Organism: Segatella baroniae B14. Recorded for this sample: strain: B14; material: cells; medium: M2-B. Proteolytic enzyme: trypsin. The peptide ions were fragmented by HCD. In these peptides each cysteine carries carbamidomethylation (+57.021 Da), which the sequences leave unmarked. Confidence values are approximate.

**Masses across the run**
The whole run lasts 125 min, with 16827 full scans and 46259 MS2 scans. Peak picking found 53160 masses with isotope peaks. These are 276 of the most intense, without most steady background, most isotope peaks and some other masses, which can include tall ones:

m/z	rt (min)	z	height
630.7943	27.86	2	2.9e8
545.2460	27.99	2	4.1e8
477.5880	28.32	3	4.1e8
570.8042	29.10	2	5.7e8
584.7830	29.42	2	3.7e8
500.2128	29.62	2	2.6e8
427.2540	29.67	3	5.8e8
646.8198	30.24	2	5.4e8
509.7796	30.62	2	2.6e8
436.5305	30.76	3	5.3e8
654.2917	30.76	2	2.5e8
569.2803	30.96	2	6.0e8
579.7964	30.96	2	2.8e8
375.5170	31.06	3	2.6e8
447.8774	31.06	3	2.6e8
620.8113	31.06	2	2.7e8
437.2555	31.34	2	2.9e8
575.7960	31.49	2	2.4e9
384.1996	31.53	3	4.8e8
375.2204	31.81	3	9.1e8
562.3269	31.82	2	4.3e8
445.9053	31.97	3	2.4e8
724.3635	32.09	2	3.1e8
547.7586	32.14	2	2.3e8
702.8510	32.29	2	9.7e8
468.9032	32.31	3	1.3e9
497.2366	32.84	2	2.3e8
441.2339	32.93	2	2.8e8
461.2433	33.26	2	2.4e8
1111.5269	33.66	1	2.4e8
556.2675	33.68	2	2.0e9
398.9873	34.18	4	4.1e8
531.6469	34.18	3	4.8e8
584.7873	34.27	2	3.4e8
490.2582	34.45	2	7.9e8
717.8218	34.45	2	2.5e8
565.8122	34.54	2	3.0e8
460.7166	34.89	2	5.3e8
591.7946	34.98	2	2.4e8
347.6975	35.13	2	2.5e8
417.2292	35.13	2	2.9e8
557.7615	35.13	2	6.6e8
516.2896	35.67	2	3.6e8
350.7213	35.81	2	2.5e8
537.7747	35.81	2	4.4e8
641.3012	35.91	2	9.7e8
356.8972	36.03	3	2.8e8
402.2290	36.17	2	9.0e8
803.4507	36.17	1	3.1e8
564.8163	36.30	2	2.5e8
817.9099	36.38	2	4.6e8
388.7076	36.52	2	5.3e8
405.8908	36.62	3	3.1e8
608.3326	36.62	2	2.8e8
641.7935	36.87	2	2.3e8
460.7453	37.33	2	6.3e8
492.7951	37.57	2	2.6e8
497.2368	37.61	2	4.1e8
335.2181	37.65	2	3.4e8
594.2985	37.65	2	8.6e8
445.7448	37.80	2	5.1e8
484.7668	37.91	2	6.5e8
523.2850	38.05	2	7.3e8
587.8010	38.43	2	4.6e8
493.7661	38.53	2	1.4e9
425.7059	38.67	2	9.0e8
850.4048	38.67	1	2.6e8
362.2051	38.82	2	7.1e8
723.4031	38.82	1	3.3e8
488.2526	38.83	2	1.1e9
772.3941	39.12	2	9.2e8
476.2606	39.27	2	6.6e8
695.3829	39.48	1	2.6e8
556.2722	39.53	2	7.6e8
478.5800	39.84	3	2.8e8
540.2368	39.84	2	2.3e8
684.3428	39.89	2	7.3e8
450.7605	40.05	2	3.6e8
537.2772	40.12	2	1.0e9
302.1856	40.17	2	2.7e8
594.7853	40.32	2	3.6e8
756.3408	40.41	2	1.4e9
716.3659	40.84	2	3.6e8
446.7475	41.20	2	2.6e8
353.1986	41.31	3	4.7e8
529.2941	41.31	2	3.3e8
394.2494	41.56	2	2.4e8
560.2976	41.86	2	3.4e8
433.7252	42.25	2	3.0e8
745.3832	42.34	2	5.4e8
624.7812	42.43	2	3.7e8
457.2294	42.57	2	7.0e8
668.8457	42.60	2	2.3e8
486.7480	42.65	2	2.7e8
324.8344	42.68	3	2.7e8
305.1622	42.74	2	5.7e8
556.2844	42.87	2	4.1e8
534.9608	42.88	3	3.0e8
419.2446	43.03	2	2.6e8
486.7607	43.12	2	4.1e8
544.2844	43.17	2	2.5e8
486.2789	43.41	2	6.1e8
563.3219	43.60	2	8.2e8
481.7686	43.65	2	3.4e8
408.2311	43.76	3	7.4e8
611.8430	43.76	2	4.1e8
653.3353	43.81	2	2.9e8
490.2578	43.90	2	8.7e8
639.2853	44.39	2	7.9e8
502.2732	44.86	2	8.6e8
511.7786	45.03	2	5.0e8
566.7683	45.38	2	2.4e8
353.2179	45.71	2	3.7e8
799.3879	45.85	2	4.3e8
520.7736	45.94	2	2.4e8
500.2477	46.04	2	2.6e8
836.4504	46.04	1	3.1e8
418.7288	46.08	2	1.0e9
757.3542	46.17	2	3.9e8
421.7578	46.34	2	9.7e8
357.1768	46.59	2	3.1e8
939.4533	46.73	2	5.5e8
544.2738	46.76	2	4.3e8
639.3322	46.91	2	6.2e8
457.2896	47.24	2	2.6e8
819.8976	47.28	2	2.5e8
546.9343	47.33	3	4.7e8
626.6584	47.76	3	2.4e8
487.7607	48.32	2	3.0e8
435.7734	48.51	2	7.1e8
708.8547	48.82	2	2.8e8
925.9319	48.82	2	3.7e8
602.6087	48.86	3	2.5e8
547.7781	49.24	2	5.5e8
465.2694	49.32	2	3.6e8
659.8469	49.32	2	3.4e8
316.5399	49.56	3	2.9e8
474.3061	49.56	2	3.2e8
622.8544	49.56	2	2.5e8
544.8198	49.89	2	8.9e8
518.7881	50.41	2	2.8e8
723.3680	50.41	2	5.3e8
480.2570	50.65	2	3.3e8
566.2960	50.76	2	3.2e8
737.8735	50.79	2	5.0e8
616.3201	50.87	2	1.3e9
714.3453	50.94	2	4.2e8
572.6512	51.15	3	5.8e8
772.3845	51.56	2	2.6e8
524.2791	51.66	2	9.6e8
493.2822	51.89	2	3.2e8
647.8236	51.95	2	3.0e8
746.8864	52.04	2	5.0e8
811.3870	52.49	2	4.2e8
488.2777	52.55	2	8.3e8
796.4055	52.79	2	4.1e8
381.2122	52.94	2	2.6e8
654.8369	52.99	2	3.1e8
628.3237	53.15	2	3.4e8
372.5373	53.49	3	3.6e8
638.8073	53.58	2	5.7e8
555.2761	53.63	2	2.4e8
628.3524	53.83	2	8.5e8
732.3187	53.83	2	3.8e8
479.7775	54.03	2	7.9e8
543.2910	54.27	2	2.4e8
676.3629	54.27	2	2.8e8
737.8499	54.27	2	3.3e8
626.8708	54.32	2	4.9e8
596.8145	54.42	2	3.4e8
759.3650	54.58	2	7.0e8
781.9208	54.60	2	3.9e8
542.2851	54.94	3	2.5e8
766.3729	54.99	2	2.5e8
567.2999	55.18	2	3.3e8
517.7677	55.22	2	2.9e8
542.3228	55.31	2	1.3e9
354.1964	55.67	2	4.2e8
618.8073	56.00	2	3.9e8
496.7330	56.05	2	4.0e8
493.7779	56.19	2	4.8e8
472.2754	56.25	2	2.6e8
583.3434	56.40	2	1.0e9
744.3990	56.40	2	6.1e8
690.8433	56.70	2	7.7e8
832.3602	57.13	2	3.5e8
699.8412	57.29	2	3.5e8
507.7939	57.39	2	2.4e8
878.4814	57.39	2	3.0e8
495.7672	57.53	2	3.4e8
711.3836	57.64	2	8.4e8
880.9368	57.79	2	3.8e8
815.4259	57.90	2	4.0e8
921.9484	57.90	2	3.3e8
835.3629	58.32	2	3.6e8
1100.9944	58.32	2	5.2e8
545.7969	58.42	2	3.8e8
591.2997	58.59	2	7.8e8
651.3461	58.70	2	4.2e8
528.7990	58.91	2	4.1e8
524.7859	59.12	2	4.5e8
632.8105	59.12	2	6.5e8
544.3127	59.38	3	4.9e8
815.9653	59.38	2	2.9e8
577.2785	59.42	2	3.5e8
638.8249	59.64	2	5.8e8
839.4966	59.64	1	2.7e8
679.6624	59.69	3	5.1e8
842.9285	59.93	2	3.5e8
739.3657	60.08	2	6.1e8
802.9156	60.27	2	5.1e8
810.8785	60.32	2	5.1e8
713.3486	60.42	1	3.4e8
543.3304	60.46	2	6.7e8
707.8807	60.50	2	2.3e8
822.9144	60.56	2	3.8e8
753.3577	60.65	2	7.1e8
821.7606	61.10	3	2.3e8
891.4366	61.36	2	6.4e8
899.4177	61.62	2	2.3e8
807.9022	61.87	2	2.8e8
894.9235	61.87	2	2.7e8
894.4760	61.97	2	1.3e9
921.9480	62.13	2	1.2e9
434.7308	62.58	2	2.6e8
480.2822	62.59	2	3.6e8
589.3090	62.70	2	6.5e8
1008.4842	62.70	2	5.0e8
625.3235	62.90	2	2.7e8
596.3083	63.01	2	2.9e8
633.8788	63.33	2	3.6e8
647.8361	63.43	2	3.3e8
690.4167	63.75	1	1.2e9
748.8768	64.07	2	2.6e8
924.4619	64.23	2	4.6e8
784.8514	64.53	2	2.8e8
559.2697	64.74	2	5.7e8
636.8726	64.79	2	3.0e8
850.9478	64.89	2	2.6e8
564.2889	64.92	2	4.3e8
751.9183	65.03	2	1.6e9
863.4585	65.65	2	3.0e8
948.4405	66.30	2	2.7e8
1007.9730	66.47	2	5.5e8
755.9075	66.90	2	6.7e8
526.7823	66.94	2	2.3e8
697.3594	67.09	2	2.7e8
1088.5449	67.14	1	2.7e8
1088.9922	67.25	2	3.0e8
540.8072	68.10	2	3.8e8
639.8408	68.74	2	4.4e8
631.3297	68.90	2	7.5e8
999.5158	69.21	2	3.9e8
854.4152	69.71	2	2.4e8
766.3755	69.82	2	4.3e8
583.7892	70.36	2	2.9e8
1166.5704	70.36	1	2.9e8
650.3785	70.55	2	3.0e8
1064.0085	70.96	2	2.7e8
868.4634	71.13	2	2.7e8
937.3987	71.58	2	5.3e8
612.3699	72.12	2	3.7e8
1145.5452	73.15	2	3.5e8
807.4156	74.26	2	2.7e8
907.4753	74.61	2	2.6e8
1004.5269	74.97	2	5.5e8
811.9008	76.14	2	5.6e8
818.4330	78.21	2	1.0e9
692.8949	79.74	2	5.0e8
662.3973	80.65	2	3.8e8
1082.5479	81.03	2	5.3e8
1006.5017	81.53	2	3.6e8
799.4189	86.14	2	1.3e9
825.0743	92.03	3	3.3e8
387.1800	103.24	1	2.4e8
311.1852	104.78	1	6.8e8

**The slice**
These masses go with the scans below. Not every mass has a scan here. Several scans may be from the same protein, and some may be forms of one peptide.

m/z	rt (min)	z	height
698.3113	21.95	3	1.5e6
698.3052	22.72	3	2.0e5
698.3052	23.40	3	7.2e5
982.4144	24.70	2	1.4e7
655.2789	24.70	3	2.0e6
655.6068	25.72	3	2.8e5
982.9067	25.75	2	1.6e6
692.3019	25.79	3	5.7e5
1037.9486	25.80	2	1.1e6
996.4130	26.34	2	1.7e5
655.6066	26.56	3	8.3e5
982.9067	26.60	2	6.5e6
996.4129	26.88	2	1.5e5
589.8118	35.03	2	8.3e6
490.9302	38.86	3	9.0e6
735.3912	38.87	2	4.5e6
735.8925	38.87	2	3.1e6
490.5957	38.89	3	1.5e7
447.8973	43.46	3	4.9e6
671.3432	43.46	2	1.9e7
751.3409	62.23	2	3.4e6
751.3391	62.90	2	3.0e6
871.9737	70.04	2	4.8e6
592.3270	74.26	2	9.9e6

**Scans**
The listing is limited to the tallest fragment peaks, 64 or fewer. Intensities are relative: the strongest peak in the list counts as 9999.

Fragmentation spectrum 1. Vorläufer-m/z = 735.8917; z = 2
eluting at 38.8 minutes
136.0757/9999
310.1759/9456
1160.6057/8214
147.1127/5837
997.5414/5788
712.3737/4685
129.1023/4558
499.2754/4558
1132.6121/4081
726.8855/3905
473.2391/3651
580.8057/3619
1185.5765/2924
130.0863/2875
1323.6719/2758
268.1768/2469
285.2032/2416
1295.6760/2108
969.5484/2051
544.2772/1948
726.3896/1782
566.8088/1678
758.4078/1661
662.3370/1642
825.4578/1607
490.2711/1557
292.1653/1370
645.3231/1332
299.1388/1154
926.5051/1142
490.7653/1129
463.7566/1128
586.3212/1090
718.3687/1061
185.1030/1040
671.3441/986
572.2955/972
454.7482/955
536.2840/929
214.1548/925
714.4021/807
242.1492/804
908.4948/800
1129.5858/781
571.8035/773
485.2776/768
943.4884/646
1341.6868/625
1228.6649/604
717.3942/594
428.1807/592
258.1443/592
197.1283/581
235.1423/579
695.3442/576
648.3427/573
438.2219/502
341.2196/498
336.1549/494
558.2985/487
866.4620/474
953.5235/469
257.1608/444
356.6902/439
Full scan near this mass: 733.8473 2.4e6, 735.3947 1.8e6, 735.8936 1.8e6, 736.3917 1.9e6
Fragment annotation: y1-H2O = 129.1023, y1-NH3 = 130.0863, Imm-Y = 136.0757, y1 = 147.1127, b2-NH3 = 268.1768, b2 = 285.2032, y2-H2O = 292.1653, y2 = 310.1759, internal-TAY = 336.1549, b6++ = 356.6902, internal-PTND = 428.1807, b8-H2O++ = 454.7482, b8++ = 463.7566, y3 = 473.2391, b9-H2O++ = 490.2711, b9-NH3++ = 490.7653, b9++ = 499.2754, y4 = 544.2772, b10-H2O++ = 571.8035, b10-NH3++ = 572.2955, b10++ = 580.8057, y5 = 645.3231, b11++ = 662.3370, y11++ = 671.3441, b6-NH3 = 695.3442, b6 = 712.3737, p-H2O++ = 726.3896, p-H2O++ iso1 = 726.8855, y6 = 758.4078, b7 = 825.4578, b8-H2O = 908.4948, b8 = 926.5051, a9 = 969.5484, b9 = 997.5414, a10 = 1132.6121, b10 = 1160.6057, y10 = 1185.5765, a11 = 1295.6760, b11 = 1323.6719, y11 = 1341.6868
Possible identities: {"KRPTNDITAYYK isolated at M+1": "near certain"}
Source protein: Outer membrane protein beta-barrel domain-containing protein (PBR_0800, D8E0H5, Segatella baroniae)

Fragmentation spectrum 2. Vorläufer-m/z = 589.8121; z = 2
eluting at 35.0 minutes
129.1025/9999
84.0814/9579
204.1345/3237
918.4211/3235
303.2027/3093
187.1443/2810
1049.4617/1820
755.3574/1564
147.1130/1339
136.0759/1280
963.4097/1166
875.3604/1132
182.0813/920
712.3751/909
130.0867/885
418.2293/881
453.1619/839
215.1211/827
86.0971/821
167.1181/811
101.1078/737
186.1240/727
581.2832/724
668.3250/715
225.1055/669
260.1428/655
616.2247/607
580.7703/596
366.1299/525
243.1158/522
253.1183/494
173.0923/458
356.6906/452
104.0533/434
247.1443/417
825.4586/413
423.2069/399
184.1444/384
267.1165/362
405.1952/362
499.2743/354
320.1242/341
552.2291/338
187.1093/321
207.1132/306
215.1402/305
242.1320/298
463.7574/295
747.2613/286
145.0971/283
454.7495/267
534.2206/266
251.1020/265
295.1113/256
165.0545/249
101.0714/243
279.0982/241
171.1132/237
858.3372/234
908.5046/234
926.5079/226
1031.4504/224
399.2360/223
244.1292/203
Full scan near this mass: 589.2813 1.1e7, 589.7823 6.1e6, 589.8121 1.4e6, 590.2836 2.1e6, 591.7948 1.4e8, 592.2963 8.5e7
Fragment annotation: Imm-K-NH3 = 84.0814, Imm-L/I = 86.0971, a1 = 101.1078, Imm-Y = 136.0759, y1 = 182.0813, y2 = 253.1183, b6++ = 356.6906, b8-H2O++ = 454.7495, b8++ = 463.7574, b9++ = 499.2743, b6 = 712.3751, b7 = 825.4586, b8 = 926.5079
Possible identities: {"KRPTNDITAY": "likely"}
Source protein: Outer membrane protein beta-barrel domain-containing protein (PBR_0800, D8E0H5, Segatella baroniae), if the peptide is right

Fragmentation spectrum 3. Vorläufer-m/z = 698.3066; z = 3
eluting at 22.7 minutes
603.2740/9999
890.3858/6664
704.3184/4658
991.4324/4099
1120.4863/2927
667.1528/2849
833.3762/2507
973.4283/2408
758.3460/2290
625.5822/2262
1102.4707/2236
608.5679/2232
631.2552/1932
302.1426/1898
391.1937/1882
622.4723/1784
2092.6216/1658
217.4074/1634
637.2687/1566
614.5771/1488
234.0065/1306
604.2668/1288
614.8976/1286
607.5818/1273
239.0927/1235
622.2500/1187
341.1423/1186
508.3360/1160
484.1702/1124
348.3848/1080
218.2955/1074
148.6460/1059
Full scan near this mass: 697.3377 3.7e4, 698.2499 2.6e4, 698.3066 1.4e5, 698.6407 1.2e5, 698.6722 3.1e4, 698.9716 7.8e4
Fragment annotation: y5++ = 302.1426, y3 = 391.1937, y5 = 603.2740, y6 = 704.3184, b7 = 758.3460, y7 = 833.3762, y8 = 890.3858, b9 = 973.4283, y9 = 991.4324, b10 = 1102.4707, y10 = 1120.4863
Possible identities: {"KN(deam)GNTQNSQETGETPDSER": "toss-up", "KNGNTQN(deam)SQETGETPDSER": "long shot", "KNGN(deam)TQNSQETGETPDSER": "long shot"}
The peaks do not settle the modification site.
Source protein: Outer membrane protein beta-barrel domain-containing protein (PBR_0800, D8E0H5, Segatella baroniae)

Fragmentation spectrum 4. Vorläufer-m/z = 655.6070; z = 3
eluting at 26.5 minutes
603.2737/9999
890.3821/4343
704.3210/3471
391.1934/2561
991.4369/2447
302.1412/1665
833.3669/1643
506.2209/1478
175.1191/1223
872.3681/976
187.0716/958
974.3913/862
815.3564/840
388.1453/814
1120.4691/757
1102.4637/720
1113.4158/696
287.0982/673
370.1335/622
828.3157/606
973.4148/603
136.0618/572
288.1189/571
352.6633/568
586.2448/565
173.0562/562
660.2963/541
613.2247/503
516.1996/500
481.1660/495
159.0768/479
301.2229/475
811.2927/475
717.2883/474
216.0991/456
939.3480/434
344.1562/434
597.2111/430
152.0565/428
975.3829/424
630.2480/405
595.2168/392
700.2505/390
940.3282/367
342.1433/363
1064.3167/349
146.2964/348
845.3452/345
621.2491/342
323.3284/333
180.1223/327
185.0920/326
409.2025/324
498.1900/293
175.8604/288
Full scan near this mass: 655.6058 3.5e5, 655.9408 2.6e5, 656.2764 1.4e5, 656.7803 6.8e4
Fragment annotation: internal-TG = 159.0768, b2 = 173.0562, y1 = 175.1191, internal-GE = 187.0716, internal-NT = 216.0991, b3 = 287.0982, internal-ETG = 288.1189, y5++ = 302.1412, y6-NH3++ = 344.1562, y6++ = 352.6633, b4-H2O = 370.1335, b4 = 388.1453, y3 = 391.1934, b5-H2O = 498.1900, y4 = 506.2209, b5 = 516.1996, y5-NH3 = 586.2448, y5 = 603.2737, b6-NH3 = 613.2247, b6 = 630.2480, b7-NH3 = 700.2505, y6 = 704.3210, b7 = 717.2883, y7-H2O = 815.3564, b8-NH3 = 828.3157, y7 = 833.3669, b8 = 845.3452, y8-H2O = 872.3681, y8 = 890.3821, y9-H2O = 973.4148, b9 = 974.3913, y9 = 991.4369, y10-H2O = 1102.4637, y10 = 1120.4691
Possible identities: {"N(deam)GNTQNSQETGETPDSER": "very likely"}
Source protein: Outer membrane protein beta-barrel domain-containing protein (PBR_0800, D8E0H5, Segatella baroniae)

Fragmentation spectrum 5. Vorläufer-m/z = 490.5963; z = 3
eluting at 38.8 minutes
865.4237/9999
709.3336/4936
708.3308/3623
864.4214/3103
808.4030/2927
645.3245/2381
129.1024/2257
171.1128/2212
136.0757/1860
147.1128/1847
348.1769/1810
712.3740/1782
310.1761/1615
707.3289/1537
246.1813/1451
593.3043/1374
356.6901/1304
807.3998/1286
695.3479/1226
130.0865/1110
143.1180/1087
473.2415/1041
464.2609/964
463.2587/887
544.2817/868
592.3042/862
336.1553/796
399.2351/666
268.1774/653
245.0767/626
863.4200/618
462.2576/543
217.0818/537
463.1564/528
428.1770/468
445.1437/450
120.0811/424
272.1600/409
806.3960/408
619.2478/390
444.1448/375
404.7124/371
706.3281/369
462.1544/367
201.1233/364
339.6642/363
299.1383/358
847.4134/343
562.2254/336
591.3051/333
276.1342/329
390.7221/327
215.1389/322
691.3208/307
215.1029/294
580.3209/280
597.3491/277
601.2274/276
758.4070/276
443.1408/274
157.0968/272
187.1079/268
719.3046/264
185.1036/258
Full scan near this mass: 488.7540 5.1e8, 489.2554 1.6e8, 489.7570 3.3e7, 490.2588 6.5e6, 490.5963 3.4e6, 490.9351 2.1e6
Fragment annotation: y1-H2O = 129.1024, y1-NH3 = 130.0865, Imm-Y = 136.0757, y1 = 147.1128, b2-NH3 = 268.1774, y2 = 310.1761, internal-TAY = 336.1553, b6-NH3++ = 348.1769, b6++ = 356.6901, internal-PTND = 428.1770, y3 = 473.2415, y4 = 544.2817, b5-NH3 = 580.3209, b5 = 597.3491, y5 = 645.3245, b6-NH3 = 695.3479, b6 = 712.3740, y6 = 758.4070
Possible identities: {"KRPTNDITAYYK": "near certain"}
Source protein: Outer membrane protein beta-barrel domain-containing protein (PBR_0800, D8E0H5, Segatella baroniae)

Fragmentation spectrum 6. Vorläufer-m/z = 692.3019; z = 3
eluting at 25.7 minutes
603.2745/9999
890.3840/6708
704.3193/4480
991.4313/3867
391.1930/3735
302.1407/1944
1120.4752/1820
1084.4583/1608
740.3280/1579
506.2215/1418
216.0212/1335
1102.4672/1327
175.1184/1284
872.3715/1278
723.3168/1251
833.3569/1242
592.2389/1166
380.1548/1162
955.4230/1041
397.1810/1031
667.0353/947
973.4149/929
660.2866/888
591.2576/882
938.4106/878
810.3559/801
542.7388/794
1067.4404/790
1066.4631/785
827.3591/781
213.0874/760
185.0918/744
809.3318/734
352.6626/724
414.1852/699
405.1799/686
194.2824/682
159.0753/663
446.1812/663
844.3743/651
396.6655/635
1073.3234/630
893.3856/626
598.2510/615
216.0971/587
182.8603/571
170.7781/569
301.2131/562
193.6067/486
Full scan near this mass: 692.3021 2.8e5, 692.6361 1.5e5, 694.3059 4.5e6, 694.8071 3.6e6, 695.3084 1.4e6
Fragment annotation: internal-TG = 159.0753, y1 = 175.1184, internal-PD-CO = 185.0918, internal-PD = 213.0874, internal-NT = 216.0971, y5++ = 302.1407, y6++ = 352.6626, b4-NH3 = 380.1548, y3 = 391.1930, b4 = 397.1810, b8-H2O++ = 405.1799, b8++ = 414.1852, y4 = 506.2215, b10++ = 542.7388, y5 = 603.2745, y6 = 704.3193, b7-NH3 = 723.3168, b7 = 740.3280, b8 = 827.3591, y7 = 833.3569, y8-H2O = 872.3715, y8 = 890.3840, b9-NH3 = 938.4106, b9 = 955.4230, y9-H2O = 973.4149, y9 = 991.4313, b10-H2O = 1066.4631, b10-NH3 = 1067.4404, b10 = 1084.4583, y10-H2O = 1102.4672, y10 = 1120.4752
Possible identities: {"KN(-nh3)GNTQNSQETGETPDSER": "long shot", "KNGN(-nh3)TQNSQETGETPDSER": "long shot", "KNGNTQN(-nh3)SQETGETPDSER": "long shot"}
The peaks do not settle the modification site.
Source protein: Outer membrane protein beta-barrel domain-containing protein (PBR_0800, D8E0H5, Segatella baroniae), if the peptide is right

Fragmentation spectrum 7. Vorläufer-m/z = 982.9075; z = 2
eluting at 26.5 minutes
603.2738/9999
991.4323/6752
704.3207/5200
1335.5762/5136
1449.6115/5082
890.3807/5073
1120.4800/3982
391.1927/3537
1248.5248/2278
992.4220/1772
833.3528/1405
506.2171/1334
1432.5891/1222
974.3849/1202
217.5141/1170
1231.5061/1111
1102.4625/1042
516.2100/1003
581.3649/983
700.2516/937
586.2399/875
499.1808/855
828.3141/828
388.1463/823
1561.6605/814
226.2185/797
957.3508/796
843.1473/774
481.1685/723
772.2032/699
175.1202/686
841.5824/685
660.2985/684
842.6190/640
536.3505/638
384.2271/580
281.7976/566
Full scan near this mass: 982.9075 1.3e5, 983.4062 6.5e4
The same neutral mass as scan 4, at another charge and at about the same time. Recurring here: scan 4's y3, y4, y5, y6, y7, y8, y9 and y10.
Fragment annotation: y1 = 175.1202, b4 = 388.1463, y3 = 391.1927, b5-NH3 = 499.1808, y4 = 506.2171, b5 = 516.2100, y5-NH3 = 586.2399, y5 = 603.2738, b7-NH3 = 700.2516, y6 = 704.3207, b8-NH3 = 828.3141, y7 = 833.3528, y8 = 890.3807, b9-NH3 = 957.3508, b9 = 974.3849, y9 = 991.4323, y10-H2O = 1102.4625, y10 = 1120.4800, y11-NH3 = 1231.5061, y11 = 1248.5248, y12 = 1335.5762, y13-NH3 = 1432.5891, y13 = 1449.6115
Possible identities: {"N(deam)GNTQNSQETGETPDSER": "likely", "NGN(deam)TQNSQETGETPDSER": "long shot"}
The peaks do not settle the modification site.
Source protein: Outer membrane protein beta-barrel domain-containing protein (PBR_0800, D8E0H5, Segatella baroniae)

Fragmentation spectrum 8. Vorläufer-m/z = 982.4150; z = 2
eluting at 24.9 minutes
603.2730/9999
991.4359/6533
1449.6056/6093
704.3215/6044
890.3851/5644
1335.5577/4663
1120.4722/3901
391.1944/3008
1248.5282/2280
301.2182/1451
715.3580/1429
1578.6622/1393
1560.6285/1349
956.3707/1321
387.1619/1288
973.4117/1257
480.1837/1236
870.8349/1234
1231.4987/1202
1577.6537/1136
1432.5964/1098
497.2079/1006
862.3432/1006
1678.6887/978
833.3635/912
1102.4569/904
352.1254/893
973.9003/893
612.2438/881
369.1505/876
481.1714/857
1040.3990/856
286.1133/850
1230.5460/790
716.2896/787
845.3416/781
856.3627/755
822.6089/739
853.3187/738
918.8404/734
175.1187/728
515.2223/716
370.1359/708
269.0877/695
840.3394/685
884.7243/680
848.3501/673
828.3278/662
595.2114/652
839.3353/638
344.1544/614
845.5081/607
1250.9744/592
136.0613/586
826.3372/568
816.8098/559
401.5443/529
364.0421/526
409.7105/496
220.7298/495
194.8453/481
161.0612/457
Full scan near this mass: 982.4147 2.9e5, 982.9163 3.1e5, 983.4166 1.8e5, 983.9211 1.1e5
Against scan 4, this peptide measures about 0.98 Da lighter. The peaks in common include that scan's y1, y3, y5, y6, y7, y8, y9 and y10. Moved by the same mass: scan 4's b3 to 286.1133, b4 to 387.1619, b5 to 515.2223, b7 to 716.2896, b9 to 973.4117.
Fragment annotation: y1 = 175.1187, b3-NH3 = 269.0877, b3 = 286.1133, internal-NTQ = 344.1544, b4-H2O = 369.1505, b4-NH3 = 370.1359, b4 = 387.1619, y3 = 391.1944, b5-H2O = 497.2079, b5 = 515.2223, y5 = 603.2730, b6-NH3 = 612.2438, y6 = 704.3215, b7 = 716.2896, b8-H2O = 826.3372, y7 = 833.3635, y8 = 890.3851, b9-NH3 = 956.3707, b9 = 973.4117, p-NH3++ = 973.9003, y9 = 991.4359, y10-H2O = 1102.4569, y10 = 1120.4722, y11-H2O = 1230.5460, y11-NH3 = 1231.4987, y11 = 1248.5282, y12 = 1335.5577, y13-NH3 = 1432.5964, y13 = 1449.6056, y14-NH3 = 1560.6285, y14 = 1577.6537, y14 iso1 = 1578.6622, y15 = 1678.6887
Possible identities: {"NGNTQNSQETGETPDSER": "near certain"}
Source protein: Outer membrane protein beta-barrel domain-containing protein (PBR_0800, D8E0H5, Segatella baroniae)

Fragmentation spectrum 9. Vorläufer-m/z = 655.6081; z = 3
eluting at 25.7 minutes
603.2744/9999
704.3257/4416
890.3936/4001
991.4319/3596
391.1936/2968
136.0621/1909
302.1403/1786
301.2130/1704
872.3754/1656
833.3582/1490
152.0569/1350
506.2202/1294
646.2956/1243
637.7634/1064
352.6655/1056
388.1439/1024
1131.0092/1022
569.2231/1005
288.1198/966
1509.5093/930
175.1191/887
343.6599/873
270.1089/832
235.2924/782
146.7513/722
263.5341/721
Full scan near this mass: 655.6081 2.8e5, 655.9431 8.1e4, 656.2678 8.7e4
Same precursor as scan 4. The peaks in common include scan 4's y4, y5, y5++, y6, y6++, y7, y8 and y9.
Fragment annotation: y1 = 175.1191, internal-ETG-H2O = 270.1089, internal-ETG = 288.1198, y5++ = 302.1403, y6-H2O++ = 343.6599, y6++ = 352.6655, b4 = 388.1439, y3 = 391.1936, y4 = 506.2202, y5 = 603.2744, y6 = 704.3257, y7 = 833.3582, y8-H2O = 872.3754, y8 = 890.3936, y9 = 991.4319
Possible identities: {"N(deam)GNTQNSQETGETPDSER": "likely", "NGN(deam)TQNSQETGETPDSER": "long shot"}
Source protein: Outer membrane protein beta-barrel domain-containing protein (PBR_0800, D8E0H5, Segatella baroniae)

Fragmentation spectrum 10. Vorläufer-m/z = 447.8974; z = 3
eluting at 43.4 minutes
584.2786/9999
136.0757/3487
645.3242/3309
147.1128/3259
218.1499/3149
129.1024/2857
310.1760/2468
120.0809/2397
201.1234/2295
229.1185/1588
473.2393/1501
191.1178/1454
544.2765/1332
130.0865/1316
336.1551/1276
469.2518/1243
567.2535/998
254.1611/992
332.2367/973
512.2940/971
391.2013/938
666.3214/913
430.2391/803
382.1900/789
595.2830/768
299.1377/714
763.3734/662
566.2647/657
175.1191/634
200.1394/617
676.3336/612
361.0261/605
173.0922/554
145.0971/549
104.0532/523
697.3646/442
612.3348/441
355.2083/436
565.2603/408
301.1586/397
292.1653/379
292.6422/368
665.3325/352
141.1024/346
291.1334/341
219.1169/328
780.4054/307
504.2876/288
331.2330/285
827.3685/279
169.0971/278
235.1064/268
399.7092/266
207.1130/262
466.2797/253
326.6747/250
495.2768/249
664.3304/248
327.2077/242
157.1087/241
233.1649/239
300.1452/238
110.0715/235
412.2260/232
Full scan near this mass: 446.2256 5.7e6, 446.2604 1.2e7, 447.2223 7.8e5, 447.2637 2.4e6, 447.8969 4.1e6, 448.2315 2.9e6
Relative to scan 5, the neutral mass is about 128.10 Da lighter. Recurring here: scan 5's y1, y2, y3, y4 and y5. Moved by the same mass, divided by the ion's charge: that scan's b5 to 469.2518 (b4 here), b6 to 584.2786 (b5 here), b6++ to 292.6422 (b5++ here).
Fragment annotation: y1-H2O = 129.1024, y1-NH3 = 130.0865, Imm-Y = 136.0757, internal-TA-CO = 145.0971, y1 = 147.1128, internal-TA = 173.0922, internal-DI-CO = 201.1234, internal-AY-CO = 207.1130, internal-DI = 229.1185, internal-AY = 235.1064, b2 = 254.1611, y2-H2O = 292.1653, b5++ = 292.6422, y2 = 310.1760, internal-TAY = 336.1551, b3 = 355.2083, b7++ = 399.7092, b4 = 469.2518, y3 = 473.2393, y4 = 544.2765, b5-H2O = 566.2647, b5-NH3 = 567.2535, b5 = 584.2786, y5 = 645.3242, b6 = 697.3646, b7-H2O = 780.4054
Possible identities: {"RPTNDITAYYK": "near certain"}
Source protein: Outer membrane protein beta-barrel domain-containing protein (PBR_0800, D8E0H5, Segatella baroniae)

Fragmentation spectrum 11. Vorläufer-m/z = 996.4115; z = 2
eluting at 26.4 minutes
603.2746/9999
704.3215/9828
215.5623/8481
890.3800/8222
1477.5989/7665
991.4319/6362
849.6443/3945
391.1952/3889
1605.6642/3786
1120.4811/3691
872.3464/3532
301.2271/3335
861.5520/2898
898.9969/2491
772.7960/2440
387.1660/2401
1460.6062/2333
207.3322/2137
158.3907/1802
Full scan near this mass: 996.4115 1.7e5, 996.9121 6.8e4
Fragment annotation: b4 = 387.1660, y3 = 391.1952, y5 = 603.2746, y6 = 704.3215, b8 = 872.3464, y8 = 890.3800, y9 = 991.4319, y10 = 1120.4811, y13-NH3 = 1460.6062, y13 = 1477.5989, y14 = 1605.6642
Possible identities: {"NGNTQNS(fo)QETGETPDSER": "toss-up"}
Source protein: Outer membrane protein beta-barrel domain-containing protein (PBR_0800, D8E0H5, Segatella baroniae), if the peptide is right

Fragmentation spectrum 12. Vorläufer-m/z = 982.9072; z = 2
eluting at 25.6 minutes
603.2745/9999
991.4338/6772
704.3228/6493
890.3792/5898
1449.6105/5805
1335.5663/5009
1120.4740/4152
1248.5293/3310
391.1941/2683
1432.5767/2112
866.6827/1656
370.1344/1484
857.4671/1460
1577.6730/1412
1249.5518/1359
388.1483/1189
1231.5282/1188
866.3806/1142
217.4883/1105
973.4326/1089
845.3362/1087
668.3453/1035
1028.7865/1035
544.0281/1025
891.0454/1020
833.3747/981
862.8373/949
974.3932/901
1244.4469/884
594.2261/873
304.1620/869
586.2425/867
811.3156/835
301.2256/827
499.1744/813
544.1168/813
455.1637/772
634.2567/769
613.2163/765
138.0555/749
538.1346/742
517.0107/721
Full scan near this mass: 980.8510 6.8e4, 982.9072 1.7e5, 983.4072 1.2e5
The same neutral mass as scan 4, in a different charge state. Shared peaks include that scan's b9, y3, y5, y6, y7, y8, y9 and y10.
Fragment annotation: y2 = 304.1620, b4-H2O = 370.1344, b4 = 388.1483, y3 = 391.1941, b5-NH3 = 499.1744, y5-NH3 = 586.2425, y5 = 603.2745, b6-NH3 = 613.2163, y6 = 704.3228, y7 = 833.3747, b8 = 845.3362, y8 = 890.3792, y9-H2O = 973.4326, b9 = 974.3932, y9 = 991.4338, y10 = 1120.4740, y11 = 1248.5293, y12 = 1335.5663, y13-NH3 = 1432.5767, y13 = 1449.6105, y14 = 1577.6730
Possible identities: {"N(deam)GNTQNSQETGETPDSER": "very likely", "NGN(deam)TQNSQETGETPDSER": "long shot"}
The peaks do not settle the modification site.
Source protein: Outer membrane protein beta-barrel domain-containing protein (PBR_0800, D8E0H5, Segatella baroniae)

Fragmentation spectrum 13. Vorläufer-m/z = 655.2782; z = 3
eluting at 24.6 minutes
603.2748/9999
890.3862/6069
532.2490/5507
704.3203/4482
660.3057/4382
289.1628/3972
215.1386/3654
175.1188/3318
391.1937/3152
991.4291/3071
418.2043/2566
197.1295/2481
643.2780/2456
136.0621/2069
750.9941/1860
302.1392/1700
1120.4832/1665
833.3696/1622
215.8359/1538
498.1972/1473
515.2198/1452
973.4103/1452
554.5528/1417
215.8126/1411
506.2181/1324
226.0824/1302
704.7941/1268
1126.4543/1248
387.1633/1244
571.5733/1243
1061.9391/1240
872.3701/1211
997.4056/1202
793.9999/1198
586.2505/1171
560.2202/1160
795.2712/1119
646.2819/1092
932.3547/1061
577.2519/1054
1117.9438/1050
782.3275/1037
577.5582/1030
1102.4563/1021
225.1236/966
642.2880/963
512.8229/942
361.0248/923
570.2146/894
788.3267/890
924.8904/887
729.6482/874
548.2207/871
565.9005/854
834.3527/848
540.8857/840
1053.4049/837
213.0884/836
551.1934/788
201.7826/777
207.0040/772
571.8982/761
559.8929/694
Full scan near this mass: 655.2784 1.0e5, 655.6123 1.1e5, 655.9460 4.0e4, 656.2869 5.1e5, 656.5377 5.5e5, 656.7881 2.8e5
Same neutral mass as scan 8, at another charge and at about the same time. Recurring here: that scan's y1, y3, y5, y6, y7, y8, y9 and y10.
Fragment annotation: y1 = 175.1188, internal-PD = 213.0884, y5++ = 302.1392, b4 = 387.1633, y3 = 391.1937, b5-NH3 = 498.1972, y4 = 506.2181, b5 = 515.2198, y5-NH3 = 586.2505, y5 = 603.2748, y6 = 704.3203, y7 = 833.3696, y8-H2O = 872.3701, y8 = 890.3862, b9 = 973.4103, y9 = 991.4291, y10-H2O = 1102.4563, y10 = 1120.4832
Possible identities: {"NGNTQNSQETGETPDSER": "near certain"}
Source protein: Outer membrane protein beta-barrel domain-containing protein (PBR_0800, D8E0H5, Segatella baroniae)

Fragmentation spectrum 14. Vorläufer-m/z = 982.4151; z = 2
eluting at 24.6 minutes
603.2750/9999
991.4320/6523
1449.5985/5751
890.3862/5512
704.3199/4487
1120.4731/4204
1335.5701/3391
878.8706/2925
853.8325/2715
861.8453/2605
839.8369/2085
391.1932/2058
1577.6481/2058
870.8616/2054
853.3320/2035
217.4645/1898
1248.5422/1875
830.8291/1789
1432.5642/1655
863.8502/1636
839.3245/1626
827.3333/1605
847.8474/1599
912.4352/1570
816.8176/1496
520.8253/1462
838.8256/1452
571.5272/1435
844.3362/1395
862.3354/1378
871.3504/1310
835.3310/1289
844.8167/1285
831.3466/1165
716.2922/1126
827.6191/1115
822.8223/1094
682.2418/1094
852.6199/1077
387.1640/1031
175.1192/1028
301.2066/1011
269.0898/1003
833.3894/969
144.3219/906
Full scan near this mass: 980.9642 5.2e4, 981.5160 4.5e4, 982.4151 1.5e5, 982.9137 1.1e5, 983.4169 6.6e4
Same precursor as scan 8 and at about the same time. The peaks in common include scan 8's y6, y8, y9, y10, y11, y12, y13 and y14.
Fragment annotation: y1 = 175.1192, b3-NH3 = 269.0898, b4 = 387.1640, y3 = 391.1932, y5 = 603.2750, y6 = 704.3199, b7 = 716.2922, b8-NH3 = 827.3333, y15-NH3++ = 831.3466, y8 = 890.3862, y9 = 991.4320, y10 = 1120.4731, y11 = 1248.5422, y12 = 1335.5701, y13-NH3 = 1432.5642, y13 = 1449.5985, y14 = 1577.6481
Possible identities: {"NGNTQNSQETGETPDSER": "near certain"}
Source protein: Outer membrane protein beta-barrel domain-containing protein (PBR_0800, D8E0H5, Segatella baroniae)

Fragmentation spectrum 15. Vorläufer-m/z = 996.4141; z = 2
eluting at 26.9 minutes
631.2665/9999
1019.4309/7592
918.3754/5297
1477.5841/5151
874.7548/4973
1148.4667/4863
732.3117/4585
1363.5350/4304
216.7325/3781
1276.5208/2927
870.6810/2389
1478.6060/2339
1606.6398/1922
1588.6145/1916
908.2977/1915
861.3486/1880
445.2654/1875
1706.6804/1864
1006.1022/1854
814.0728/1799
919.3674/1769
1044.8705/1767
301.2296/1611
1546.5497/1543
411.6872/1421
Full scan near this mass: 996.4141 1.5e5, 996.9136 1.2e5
Against scan 14, the neutral mass is about 28.00 Da heavier. Shifted by that mass: scan 14's y5 to 631.2665, y6 to 732.3117, y8 to 918.3754, y9 to 1019.4309, y10 to 1148.4667.
Fragment annotation: y5 = 631.2665, y6 = 732.3117, y7 = 861.3486, y8 = 918.3754, y9 = 1019.4309, y10 = 1148.4667, y11 = 1276.5208, y12 = 1363.5350, y13 = 1477.5841, y14-NH3 = 1588.6145, y15 = 1706.6804
Possible identities: {"NGNTQNSQETGETPDS(fo)ER": "likely"}
Source protein: Outer membrane protein beta-barrel domain-containing protein (PBR_0800, D8E0H5, Segatella baroniae), if the peptide is right

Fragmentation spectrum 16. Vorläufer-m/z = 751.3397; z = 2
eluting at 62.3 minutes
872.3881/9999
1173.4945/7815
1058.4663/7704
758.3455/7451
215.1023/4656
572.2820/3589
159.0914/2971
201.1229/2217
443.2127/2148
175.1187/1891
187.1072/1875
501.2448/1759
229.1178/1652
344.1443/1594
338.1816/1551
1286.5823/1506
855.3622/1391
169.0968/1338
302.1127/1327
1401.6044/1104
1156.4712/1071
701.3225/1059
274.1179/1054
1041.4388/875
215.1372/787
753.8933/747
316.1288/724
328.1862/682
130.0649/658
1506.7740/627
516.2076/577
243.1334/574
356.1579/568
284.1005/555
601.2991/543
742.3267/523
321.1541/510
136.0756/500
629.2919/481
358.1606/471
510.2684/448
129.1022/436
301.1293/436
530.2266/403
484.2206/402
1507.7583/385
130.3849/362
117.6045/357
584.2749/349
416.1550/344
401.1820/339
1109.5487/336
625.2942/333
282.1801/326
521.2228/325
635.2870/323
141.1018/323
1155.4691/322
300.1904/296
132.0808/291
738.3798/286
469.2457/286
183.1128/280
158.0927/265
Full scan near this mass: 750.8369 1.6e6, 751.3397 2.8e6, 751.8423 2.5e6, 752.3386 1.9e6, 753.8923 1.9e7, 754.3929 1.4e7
Fragment annotation: Imm-Y = 136.0756, y1-NH3 = 158.0927, Imm-W = 159.0914, y1 = 175.1187, a2 = 187.1072, internal-DI-CO = 201.1229, b2 = 215.1023, internal-DI = 229.1178, internal-DW-CO = 274.1179, a3 = 300.1904, internal-WN = 301.1293, internal-DW = 302.1127, y2-NH3 = 321.1541, b3 = 328.1862, y2 = 338.1816, internal-DID = 344.1443, internal-DWN = 416.1550, b4 = 443.2127, y3-NH3 = 484.2206, y3 = 501.2448, y8-NH3++ = 521.2228, internal-DIDW = 530.2266, y4 = 572.2820, a5 = 601.2991, b5 = 629.2919, y5 = 701.3225, p-NH3++ = 742.3267, y6 = 758.3455, y7-NH3 = 855.3622, y7 = 872.3881, y8-NH3 = 1041.4388, y8 = 1058.4663, y9-NH3 = 1156.4712, y9 = 1173.4945, y10 = 1286.5823, y11 = 1401.6044
Possible identities: {"VDIDWNGEAYYR isolated at M+1": "near certain"}
Source protein: Outer membrane protein beta-barrel domain-containing protein (PBR_0800, D8E0H5, Segatella baroniae)

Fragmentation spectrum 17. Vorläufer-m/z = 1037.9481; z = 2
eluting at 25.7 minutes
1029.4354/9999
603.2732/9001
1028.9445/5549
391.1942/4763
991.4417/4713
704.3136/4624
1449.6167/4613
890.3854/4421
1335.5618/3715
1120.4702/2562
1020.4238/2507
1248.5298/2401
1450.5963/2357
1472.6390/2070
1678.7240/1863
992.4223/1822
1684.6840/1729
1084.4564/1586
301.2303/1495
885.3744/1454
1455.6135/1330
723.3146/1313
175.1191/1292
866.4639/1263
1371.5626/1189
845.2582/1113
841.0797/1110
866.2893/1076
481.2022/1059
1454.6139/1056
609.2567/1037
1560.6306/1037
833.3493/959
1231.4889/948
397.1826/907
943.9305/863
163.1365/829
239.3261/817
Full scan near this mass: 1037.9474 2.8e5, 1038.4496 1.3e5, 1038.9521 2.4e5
Fragment annotation: y1 = 175.1191, y3 = 391.1942, b4 = 397.1826, b5-NH3 = 481.2022, y5 = 603.2732, b6-NH3 = 609.2567, y6 = 704.3136, b7-NH3 = 723.3146, y7 = 833.3493, y8 = 890.3854, y9 = 991.4417, p-H2O++ = 1028.9445, p-NH3++ = 1029.4354, b10 = 1084.4564, y10 = 1120.4702, y11-NH3 = 1231.4889, y11 = 1248.5298, y12 = 1335.5618, b13 = 1371.5626, y13 = 1449.6167, b14-H2O = 1454.6139, b14-NH3 = 1455.6135, b14 = 1472.6390, y14-NH3 = 1560.6306, y15 = 1678.7240, b16 = 1684.6840
Possible identities: {"KN(-nh3)GNTQNSQETGETPDSER": "long shot", "KNGN(-nh3)TQNSQETGETPDSER": "long shot"}
The peaks do not settle the modification site.
Source protein: Outer membrane protein beta-barrel domain-containing protein (PBR_0800, D8E0H5, Segatella baroniae), if the peptide is right

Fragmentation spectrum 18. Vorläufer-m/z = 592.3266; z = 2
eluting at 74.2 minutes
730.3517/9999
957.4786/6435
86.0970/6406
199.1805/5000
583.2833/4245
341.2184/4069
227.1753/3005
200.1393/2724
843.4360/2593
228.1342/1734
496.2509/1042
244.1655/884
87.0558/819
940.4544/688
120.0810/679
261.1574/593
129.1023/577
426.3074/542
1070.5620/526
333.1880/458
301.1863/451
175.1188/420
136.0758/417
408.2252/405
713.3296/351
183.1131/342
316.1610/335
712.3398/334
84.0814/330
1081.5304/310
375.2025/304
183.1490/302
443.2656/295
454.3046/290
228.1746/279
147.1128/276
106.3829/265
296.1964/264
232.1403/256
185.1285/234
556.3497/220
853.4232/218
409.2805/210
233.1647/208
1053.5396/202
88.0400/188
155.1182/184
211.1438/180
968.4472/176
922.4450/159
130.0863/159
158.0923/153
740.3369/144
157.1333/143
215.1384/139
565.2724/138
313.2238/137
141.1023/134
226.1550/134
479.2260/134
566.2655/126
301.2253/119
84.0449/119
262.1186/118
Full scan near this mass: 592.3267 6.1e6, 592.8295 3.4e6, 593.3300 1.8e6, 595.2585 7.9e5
Fragment annotation: Imm-L/I = 86.0970, Imm-N = 87.0558, Imm-F = 120.0810, Imm-Y = 136.0758, y1-NH3 = 158.0923, y1 = 175.1188, a2 = 199.1805, internal-LN-CO = 200.1393, b2 = 227.1753, internal-LN = 228.1342, y2 = 232.1403, internal-IF-CO = 233.1647, internal-IF = 261.1574, a3 = 313.2238, y3-NH3 = 316.1610, y3 = 333.1880, b3 = 341.2184, internal-NIF = 375.2025, a4 = 426.3074, b4 = 454.3046, y4-NH3 = 479.2260, y4 = 496.2509, y5-H2O = 565.2724, y5 = 583.2833, y6-H2O = 712.3398, y6-NH3 = 713.3296, y6 = 730.3517, y7 = 843.4360, y8-NH3 = 940.4544, y8 = 957.4786, y9-NH3 = 1053.5396, y9 = 1070.5620
Possible identities: {"LLNIFSYTGR": "near certain"}
Source protein: Outer membrane protein beta-barrel domain-containing protein (PBR_0800, D8E0H5, Segatella baroniae)

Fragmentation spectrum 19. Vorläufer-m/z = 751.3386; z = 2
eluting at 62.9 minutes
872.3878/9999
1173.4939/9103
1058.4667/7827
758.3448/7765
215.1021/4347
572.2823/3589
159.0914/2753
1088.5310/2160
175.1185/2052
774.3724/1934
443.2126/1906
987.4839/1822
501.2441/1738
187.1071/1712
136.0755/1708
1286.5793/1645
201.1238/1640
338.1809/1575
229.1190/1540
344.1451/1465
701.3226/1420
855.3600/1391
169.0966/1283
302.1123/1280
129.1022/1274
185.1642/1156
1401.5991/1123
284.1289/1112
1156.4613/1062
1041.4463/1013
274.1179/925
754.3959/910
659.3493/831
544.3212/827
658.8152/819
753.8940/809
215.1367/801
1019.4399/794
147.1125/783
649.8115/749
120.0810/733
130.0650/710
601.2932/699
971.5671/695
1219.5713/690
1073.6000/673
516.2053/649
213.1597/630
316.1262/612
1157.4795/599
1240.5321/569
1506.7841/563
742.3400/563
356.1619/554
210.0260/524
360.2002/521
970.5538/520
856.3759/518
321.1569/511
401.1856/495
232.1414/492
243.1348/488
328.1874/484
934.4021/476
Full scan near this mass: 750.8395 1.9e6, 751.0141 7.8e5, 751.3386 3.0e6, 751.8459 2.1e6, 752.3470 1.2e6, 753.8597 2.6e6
Fragment annotation: Imm-Y = 136.0755, Imm-W = 159.0914, y1 = 175.1185, a2 = 187.1071, internal-DI-CO = 201.1238, b2 = 215.1021, internal-DI = 229.1190, internal-DW-CO = 274.1179, internal-DW = 302.1123, y2-NH3 = 321.1569, b3 = 328.1874, y2 = 338.1809, internal-DID = 344.1451, b4 = 443.2126, y3 = 501.2441, y4 = 572.2823, y5 = 701.3226, y6 = 758.3448, y7-NH3 = 855.3600, y7 = 872.3878, y8-NH3 = 1041.4463, y8 = 1058.4667, y9-NH3 = 1156.4613, y9 = 1173.4939, y10 = 1286.5793, y11 = 1401.5991
Possible identities: {"VDIDWNGEAYYR isolated at M+1": "near certain"}
Source protein: Outer membrane protein beta-barrel domain-containing protein (PBR_0800, D8E0H5, Segatella baroniae)

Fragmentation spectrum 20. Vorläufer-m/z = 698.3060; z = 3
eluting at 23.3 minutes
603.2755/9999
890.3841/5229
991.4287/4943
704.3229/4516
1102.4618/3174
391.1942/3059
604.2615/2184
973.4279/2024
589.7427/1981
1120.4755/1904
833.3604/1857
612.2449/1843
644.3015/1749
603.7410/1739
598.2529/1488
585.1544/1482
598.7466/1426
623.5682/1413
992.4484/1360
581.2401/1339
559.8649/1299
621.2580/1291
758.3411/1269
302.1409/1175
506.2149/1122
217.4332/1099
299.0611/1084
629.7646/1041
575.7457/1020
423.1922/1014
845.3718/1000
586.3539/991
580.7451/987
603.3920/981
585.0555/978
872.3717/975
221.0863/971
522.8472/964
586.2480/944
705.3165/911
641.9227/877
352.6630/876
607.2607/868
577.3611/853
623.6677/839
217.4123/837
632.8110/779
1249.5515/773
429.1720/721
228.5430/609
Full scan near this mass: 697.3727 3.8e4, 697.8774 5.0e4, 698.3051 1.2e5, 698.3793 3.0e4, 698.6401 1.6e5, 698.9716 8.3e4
Relative to scan 12, the neutral mass is about 128.10 Da heavier. Recurring here: scan 12's y3, y5, y6, y7, y8, y9 and y10. Moved by the same mass: scan 12's b8 to 973.4279 (b9 here).
Fragment annotation: y5++ = 302.1409, y6++ = 352.6630, y3 = 391.1942, b8++ = 423.1922, y4 = 506.2149, y5-NH3 = 586.2480, y16+++ = 598.2529, y5 = 603.2755, b6 = 644.3015, y6 = 704.3229, b7 = 758.3411, y7 = 833.3604, b8 = 845.3718, y8-H2O = 872.3717, y8 = 890.3841, b9 = 973.4279, y9 = 991.4287, b10 = 1102.4618, y10 = 1120.4755
Possible identities: {"KN(deam)GNTQNSQETGETPDSER": "likely", "KNGN(deam)TQNSQETGETPDSER": "long shot"}
The peaks do not settle the modification site.
Source protein: Outer membrane protein beta-barrel domain-containing protein (PBR_0800, D8E0H5, Segatella baroniae)

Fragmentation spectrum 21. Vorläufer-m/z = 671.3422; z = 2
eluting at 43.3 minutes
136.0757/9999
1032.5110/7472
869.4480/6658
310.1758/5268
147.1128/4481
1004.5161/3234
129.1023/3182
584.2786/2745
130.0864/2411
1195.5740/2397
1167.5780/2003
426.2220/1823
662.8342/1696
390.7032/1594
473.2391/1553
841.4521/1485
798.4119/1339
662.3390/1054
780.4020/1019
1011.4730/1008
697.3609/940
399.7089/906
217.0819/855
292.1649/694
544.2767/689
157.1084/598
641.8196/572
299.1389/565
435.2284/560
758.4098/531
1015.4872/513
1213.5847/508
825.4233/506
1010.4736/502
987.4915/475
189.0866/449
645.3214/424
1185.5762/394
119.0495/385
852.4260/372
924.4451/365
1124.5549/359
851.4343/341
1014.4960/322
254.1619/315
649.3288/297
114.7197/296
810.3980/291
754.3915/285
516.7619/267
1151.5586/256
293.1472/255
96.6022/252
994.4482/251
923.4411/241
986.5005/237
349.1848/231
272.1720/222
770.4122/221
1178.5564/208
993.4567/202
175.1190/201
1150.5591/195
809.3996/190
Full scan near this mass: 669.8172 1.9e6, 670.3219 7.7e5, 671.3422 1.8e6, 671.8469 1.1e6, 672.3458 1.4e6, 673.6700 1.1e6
The same neutral mass as scan 10, in a different charge state and at about the same time. Shared peaks include that scan's b5, b6, b7++, y1, y2, y3, y4 and y5.
Fragment annotation: y1-H2O = 129.1023, y1-NH3 = 130.0864, Imm-Y = 136.0757, y1 = 147.1128, b2 = 254.1619, y2-H2O = 292.1649, y2-NH3 = 293.1472, y2 = 310.1758, b6++ = 349.1848, b7-H2O++ = 390.7032, b7++ = 399.7089, b8-H2O++ = 426.2220, b8++ = 435.2284, y3 = 473.2391, b9++ = 516.7619, y4 = 544.2767, b5 = 584.2786, y5 = 645.3214, p-H2O++ = 662.3390, p-NH3++ = 662.8342, b6 = 697.3609, y6 = 758.4098, a7 = 770.4122, b7-H2O = 780.4020, b7 = 798.4119, a8 = 841.4521, b8-H2O = 851.4343, b8-NH3 = 852.4260, b8 = 869.4480, a9 = 1004.5161, b9-H2O = 1014.4960, b9-NH3 = 1015.4872, b9 = 1032.5110, y10-H2O = 1167.5780, b10-NH3 = 1178.5564, y10 = 1185.5762, b10 = 1195.5740
Possible identities: {"RPTNDITAYYK": "near certain"}
Source protein: Outer membrane protein beta-barrel domain-containing protein (PBR_0800, D8E0H5, Segatella baroniae)

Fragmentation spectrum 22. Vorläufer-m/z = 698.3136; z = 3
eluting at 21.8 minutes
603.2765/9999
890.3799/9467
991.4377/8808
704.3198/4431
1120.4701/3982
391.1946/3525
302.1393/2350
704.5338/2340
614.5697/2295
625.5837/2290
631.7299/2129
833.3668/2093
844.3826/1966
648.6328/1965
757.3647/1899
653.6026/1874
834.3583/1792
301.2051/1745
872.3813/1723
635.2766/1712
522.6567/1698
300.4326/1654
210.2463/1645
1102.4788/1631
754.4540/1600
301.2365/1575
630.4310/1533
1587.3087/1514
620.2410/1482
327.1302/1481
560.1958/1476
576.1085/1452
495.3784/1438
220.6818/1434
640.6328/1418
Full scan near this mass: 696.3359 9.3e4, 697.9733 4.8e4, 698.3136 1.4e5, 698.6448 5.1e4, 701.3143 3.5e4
Fragment annotation: y5++ = 302.1393, y3 = 391.1946, y5 = 603.2765, y6 = 704.3198, b7 = 757.3647, y7 = 833.3668, b8 = 844.3826, y8-H2O = 872.3813, y8 = 890.3799, y9 = 991.4377, y10-H2O = 1102.4788, y10 = 1120.4701
Possible identities: {"KNGNTQNSQETGETPDSER isolated at M+1": "very likely"}
Source protein: Outer membrane protein beta-barrel domain-containing protein (PBR_0800, D8E0H5, Segatella baroniae)

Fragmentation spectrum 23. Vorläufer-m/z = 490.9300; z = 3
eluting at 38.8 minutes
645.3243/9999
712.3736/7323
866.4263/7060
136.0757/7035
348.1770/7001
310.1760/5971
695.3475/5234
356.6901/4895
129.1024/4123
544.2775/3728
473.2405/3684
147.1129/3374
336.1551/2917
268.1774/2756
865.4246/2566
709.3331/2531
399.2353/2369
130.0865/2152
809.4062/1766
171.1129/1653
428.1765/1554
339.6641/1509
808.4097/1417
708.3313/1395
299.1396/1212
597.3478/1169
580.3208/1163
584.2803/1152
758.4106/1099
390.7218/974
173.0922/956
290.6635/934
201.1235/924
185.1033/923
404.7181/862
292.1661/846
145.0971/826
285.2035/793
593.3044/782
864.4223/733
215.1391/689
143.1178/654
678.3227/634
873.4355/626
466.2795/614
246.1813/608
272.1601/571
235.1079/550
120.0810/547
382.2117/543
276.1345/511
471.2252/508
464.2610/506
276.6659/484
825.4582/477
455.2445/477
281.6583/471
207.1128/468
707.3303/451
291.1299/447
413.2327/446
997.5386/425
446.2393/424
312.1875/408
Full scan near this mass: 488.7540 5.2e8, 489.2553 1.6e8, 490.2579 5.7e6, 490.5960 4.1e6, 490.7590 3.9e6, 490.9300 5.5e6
Fragment annotation: y1-H2O = 129.1024, y1-NH3 = 130.0865, Imm-Y = 136.0757, internal-TA-CO = 145.0971, y1 = 147.1129, internal-TA = 173.0922, internal-AY-CO = 207.1128, internal-IT = 215.1391, internal-AY = 235.1079, b2-NH3 = 268.1774, b2 = 285.2035, b5-NH3++ = 290.6635, y2-H2O = 292.1661, y2 = 310.1760, internal-TAY = 336.1551, b6-NH3++ = 348.1770, b6++ = 356.6901, b7-NH3++ = 404.7181, b7++ = 413.2327, internal-PTND = 428.1765, b8-NH3++ = 455.2445, b4-NH3 = 466.2795, y3 = 473.2405, y4 = 544.2775, b5-NH3 = 580.3208, b5 = 597.3478, y5 = 645.3243, b6-NH3 = 695.3475, b6 = 712.3736, y6 = 758.4106, b7 = 825.4582, y7 = 873.4355, b9 = 997.5386
Possible identities: {"KRPTNDITAYYK isolated at M+1": "near certain"}
Source protein: Outer membrane protein beta-barrel domain-containing protein (PBR_0800, D8E0H5, Segatella baroniae)

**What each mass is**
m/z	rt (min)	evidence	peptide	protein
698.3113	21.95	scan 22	KNGNTQNSQETGETPDSER isolated at M+1	Outer membrane protein beta-barrel domain-containing protein (D8E0H5)
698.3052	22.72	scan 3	KN(deam)GNTQNSQETGETPDSER (site uncertain)	Outer membrane protein beta-barrel domain-containing protein (D8E0H5)
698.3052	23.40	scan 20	KN(deam)GNTQNSQETGETPDSER (site uncertain)	Outer membrane protein beta-barrel domain-containing protein (D8E0H5)
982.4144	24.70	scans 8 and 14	NGNTQNSQETGETPDSER	Outer membrane protein beta-barrel domain-containing protein (D8E0H5)
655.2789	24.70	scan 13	NGNTQNSQETGETPDSER	Outer membrane protein beta-barrel domain-containing protein (D8E0H5)
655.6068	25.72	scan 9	N(deam)GNTQNSQETGETPDSER (uncertain)	Outer membrane protein beta-barrel domain-containing protein (D8E0H5)
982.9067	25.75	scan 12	N(deam)GNTQNSQETGETPDSER (site uncertain)	Outer membrane protein beta-barrel domain-containing protein (D8E0H5)
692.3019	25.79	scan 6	KN(-nh3)GNTQNSQETGETPDSER (only a guess)	Outer membrane protein beta-barrel domain-containing protein (D8E0H5), if the peptide is right
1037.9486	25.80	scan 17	KN(-nh3)GNTQNSQETGETPDSER (only a guess)	Outer membrane protein beta-barrel domain-containing protein (D8E0H5), if the peptide is right
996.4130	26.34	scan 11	NGNTQNS(fo)QETGETPDSER (only a guess)	Outer membrane protein beta-barrel domain-containing protein (D8E0H5), if the peptide is right
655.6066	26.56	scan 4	N(deam)GNTQNSQETGETPDSER	Outer membrane protein beta-barrel domain-containing protein (D8E0H5)
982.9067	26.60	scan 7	N(deam)GNTQNSQETGETPDSER (site uncertain)	Outer membrane protein beta-barrel domain-containing protein (D8E0H5)
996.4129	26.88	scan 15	NGNTQNSQETGETPDS(fo)ER (uncertain)	Outer membrane protein beta-barrel domain-containing protein (D8E0H5), if the peptide is right
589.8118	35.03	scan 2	KRPTNDITAY (uncertain)	Outer membrane protein beta-barrel domain-containing protein (D8E0H5), if the peptide is right
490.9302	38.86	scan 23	KRPTNDITAYYK isolated at M+1	Outer membrane protein beta-barrel domain-containing protein (D8E0H5)
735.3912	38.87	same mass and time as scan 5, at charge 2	KRPTNDITAYYK	Outer membrane protein beta-barrel domain-containing protein (D8E0H5)
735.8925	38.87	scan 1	KRPTNDITAYYK isolated at M+1	Outer membrane protein beta-barrel domain-containing protein (D8E0H5)
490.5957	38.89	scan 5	KRPTNDITAYYK	Outer membrane protein beta-barrel domain-containing protein (D8E0H5)
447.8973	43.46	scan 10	RPTNDITAYYK	Outer membrane protein beta-barrel domain-containing protein (D8E0H5)
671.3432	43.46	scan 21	RPTNDITAYYK	Outer membrane protein beta-barrel domain-containing protein (D8E0H5)
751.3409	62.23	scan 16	VDIDWNGEAYYR isolated at M+1	Outer membrane protein beta-barrel domain-containing protein (D8E0H5)
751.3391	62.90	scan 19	VDIDWNGEAYYR isolated at M+1	Outer membrane protein beta-barrel domain-containing protein (D8E0H5)
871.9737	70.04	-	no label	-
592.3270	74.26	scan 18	LLNIFSYTGR	Outer membrane protein beta-barrel domain-containing protein (D8E0H5)

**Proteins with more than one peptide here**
- Scans 1, 3, 4, 5, 7, 8, 9, 10, 12, 13, 14, 16, 18, 19, 20, 21, 22 and 23: 6 peptides of Outer membrane protein beta-barrel domain-containing protein (PBR_0800, D8E0H5, Segatella baroniae). These scans cover residues 338-359 and 365-395 of its 767 residues. Scans 2, 6, 11, 15 and 17 may belong here too.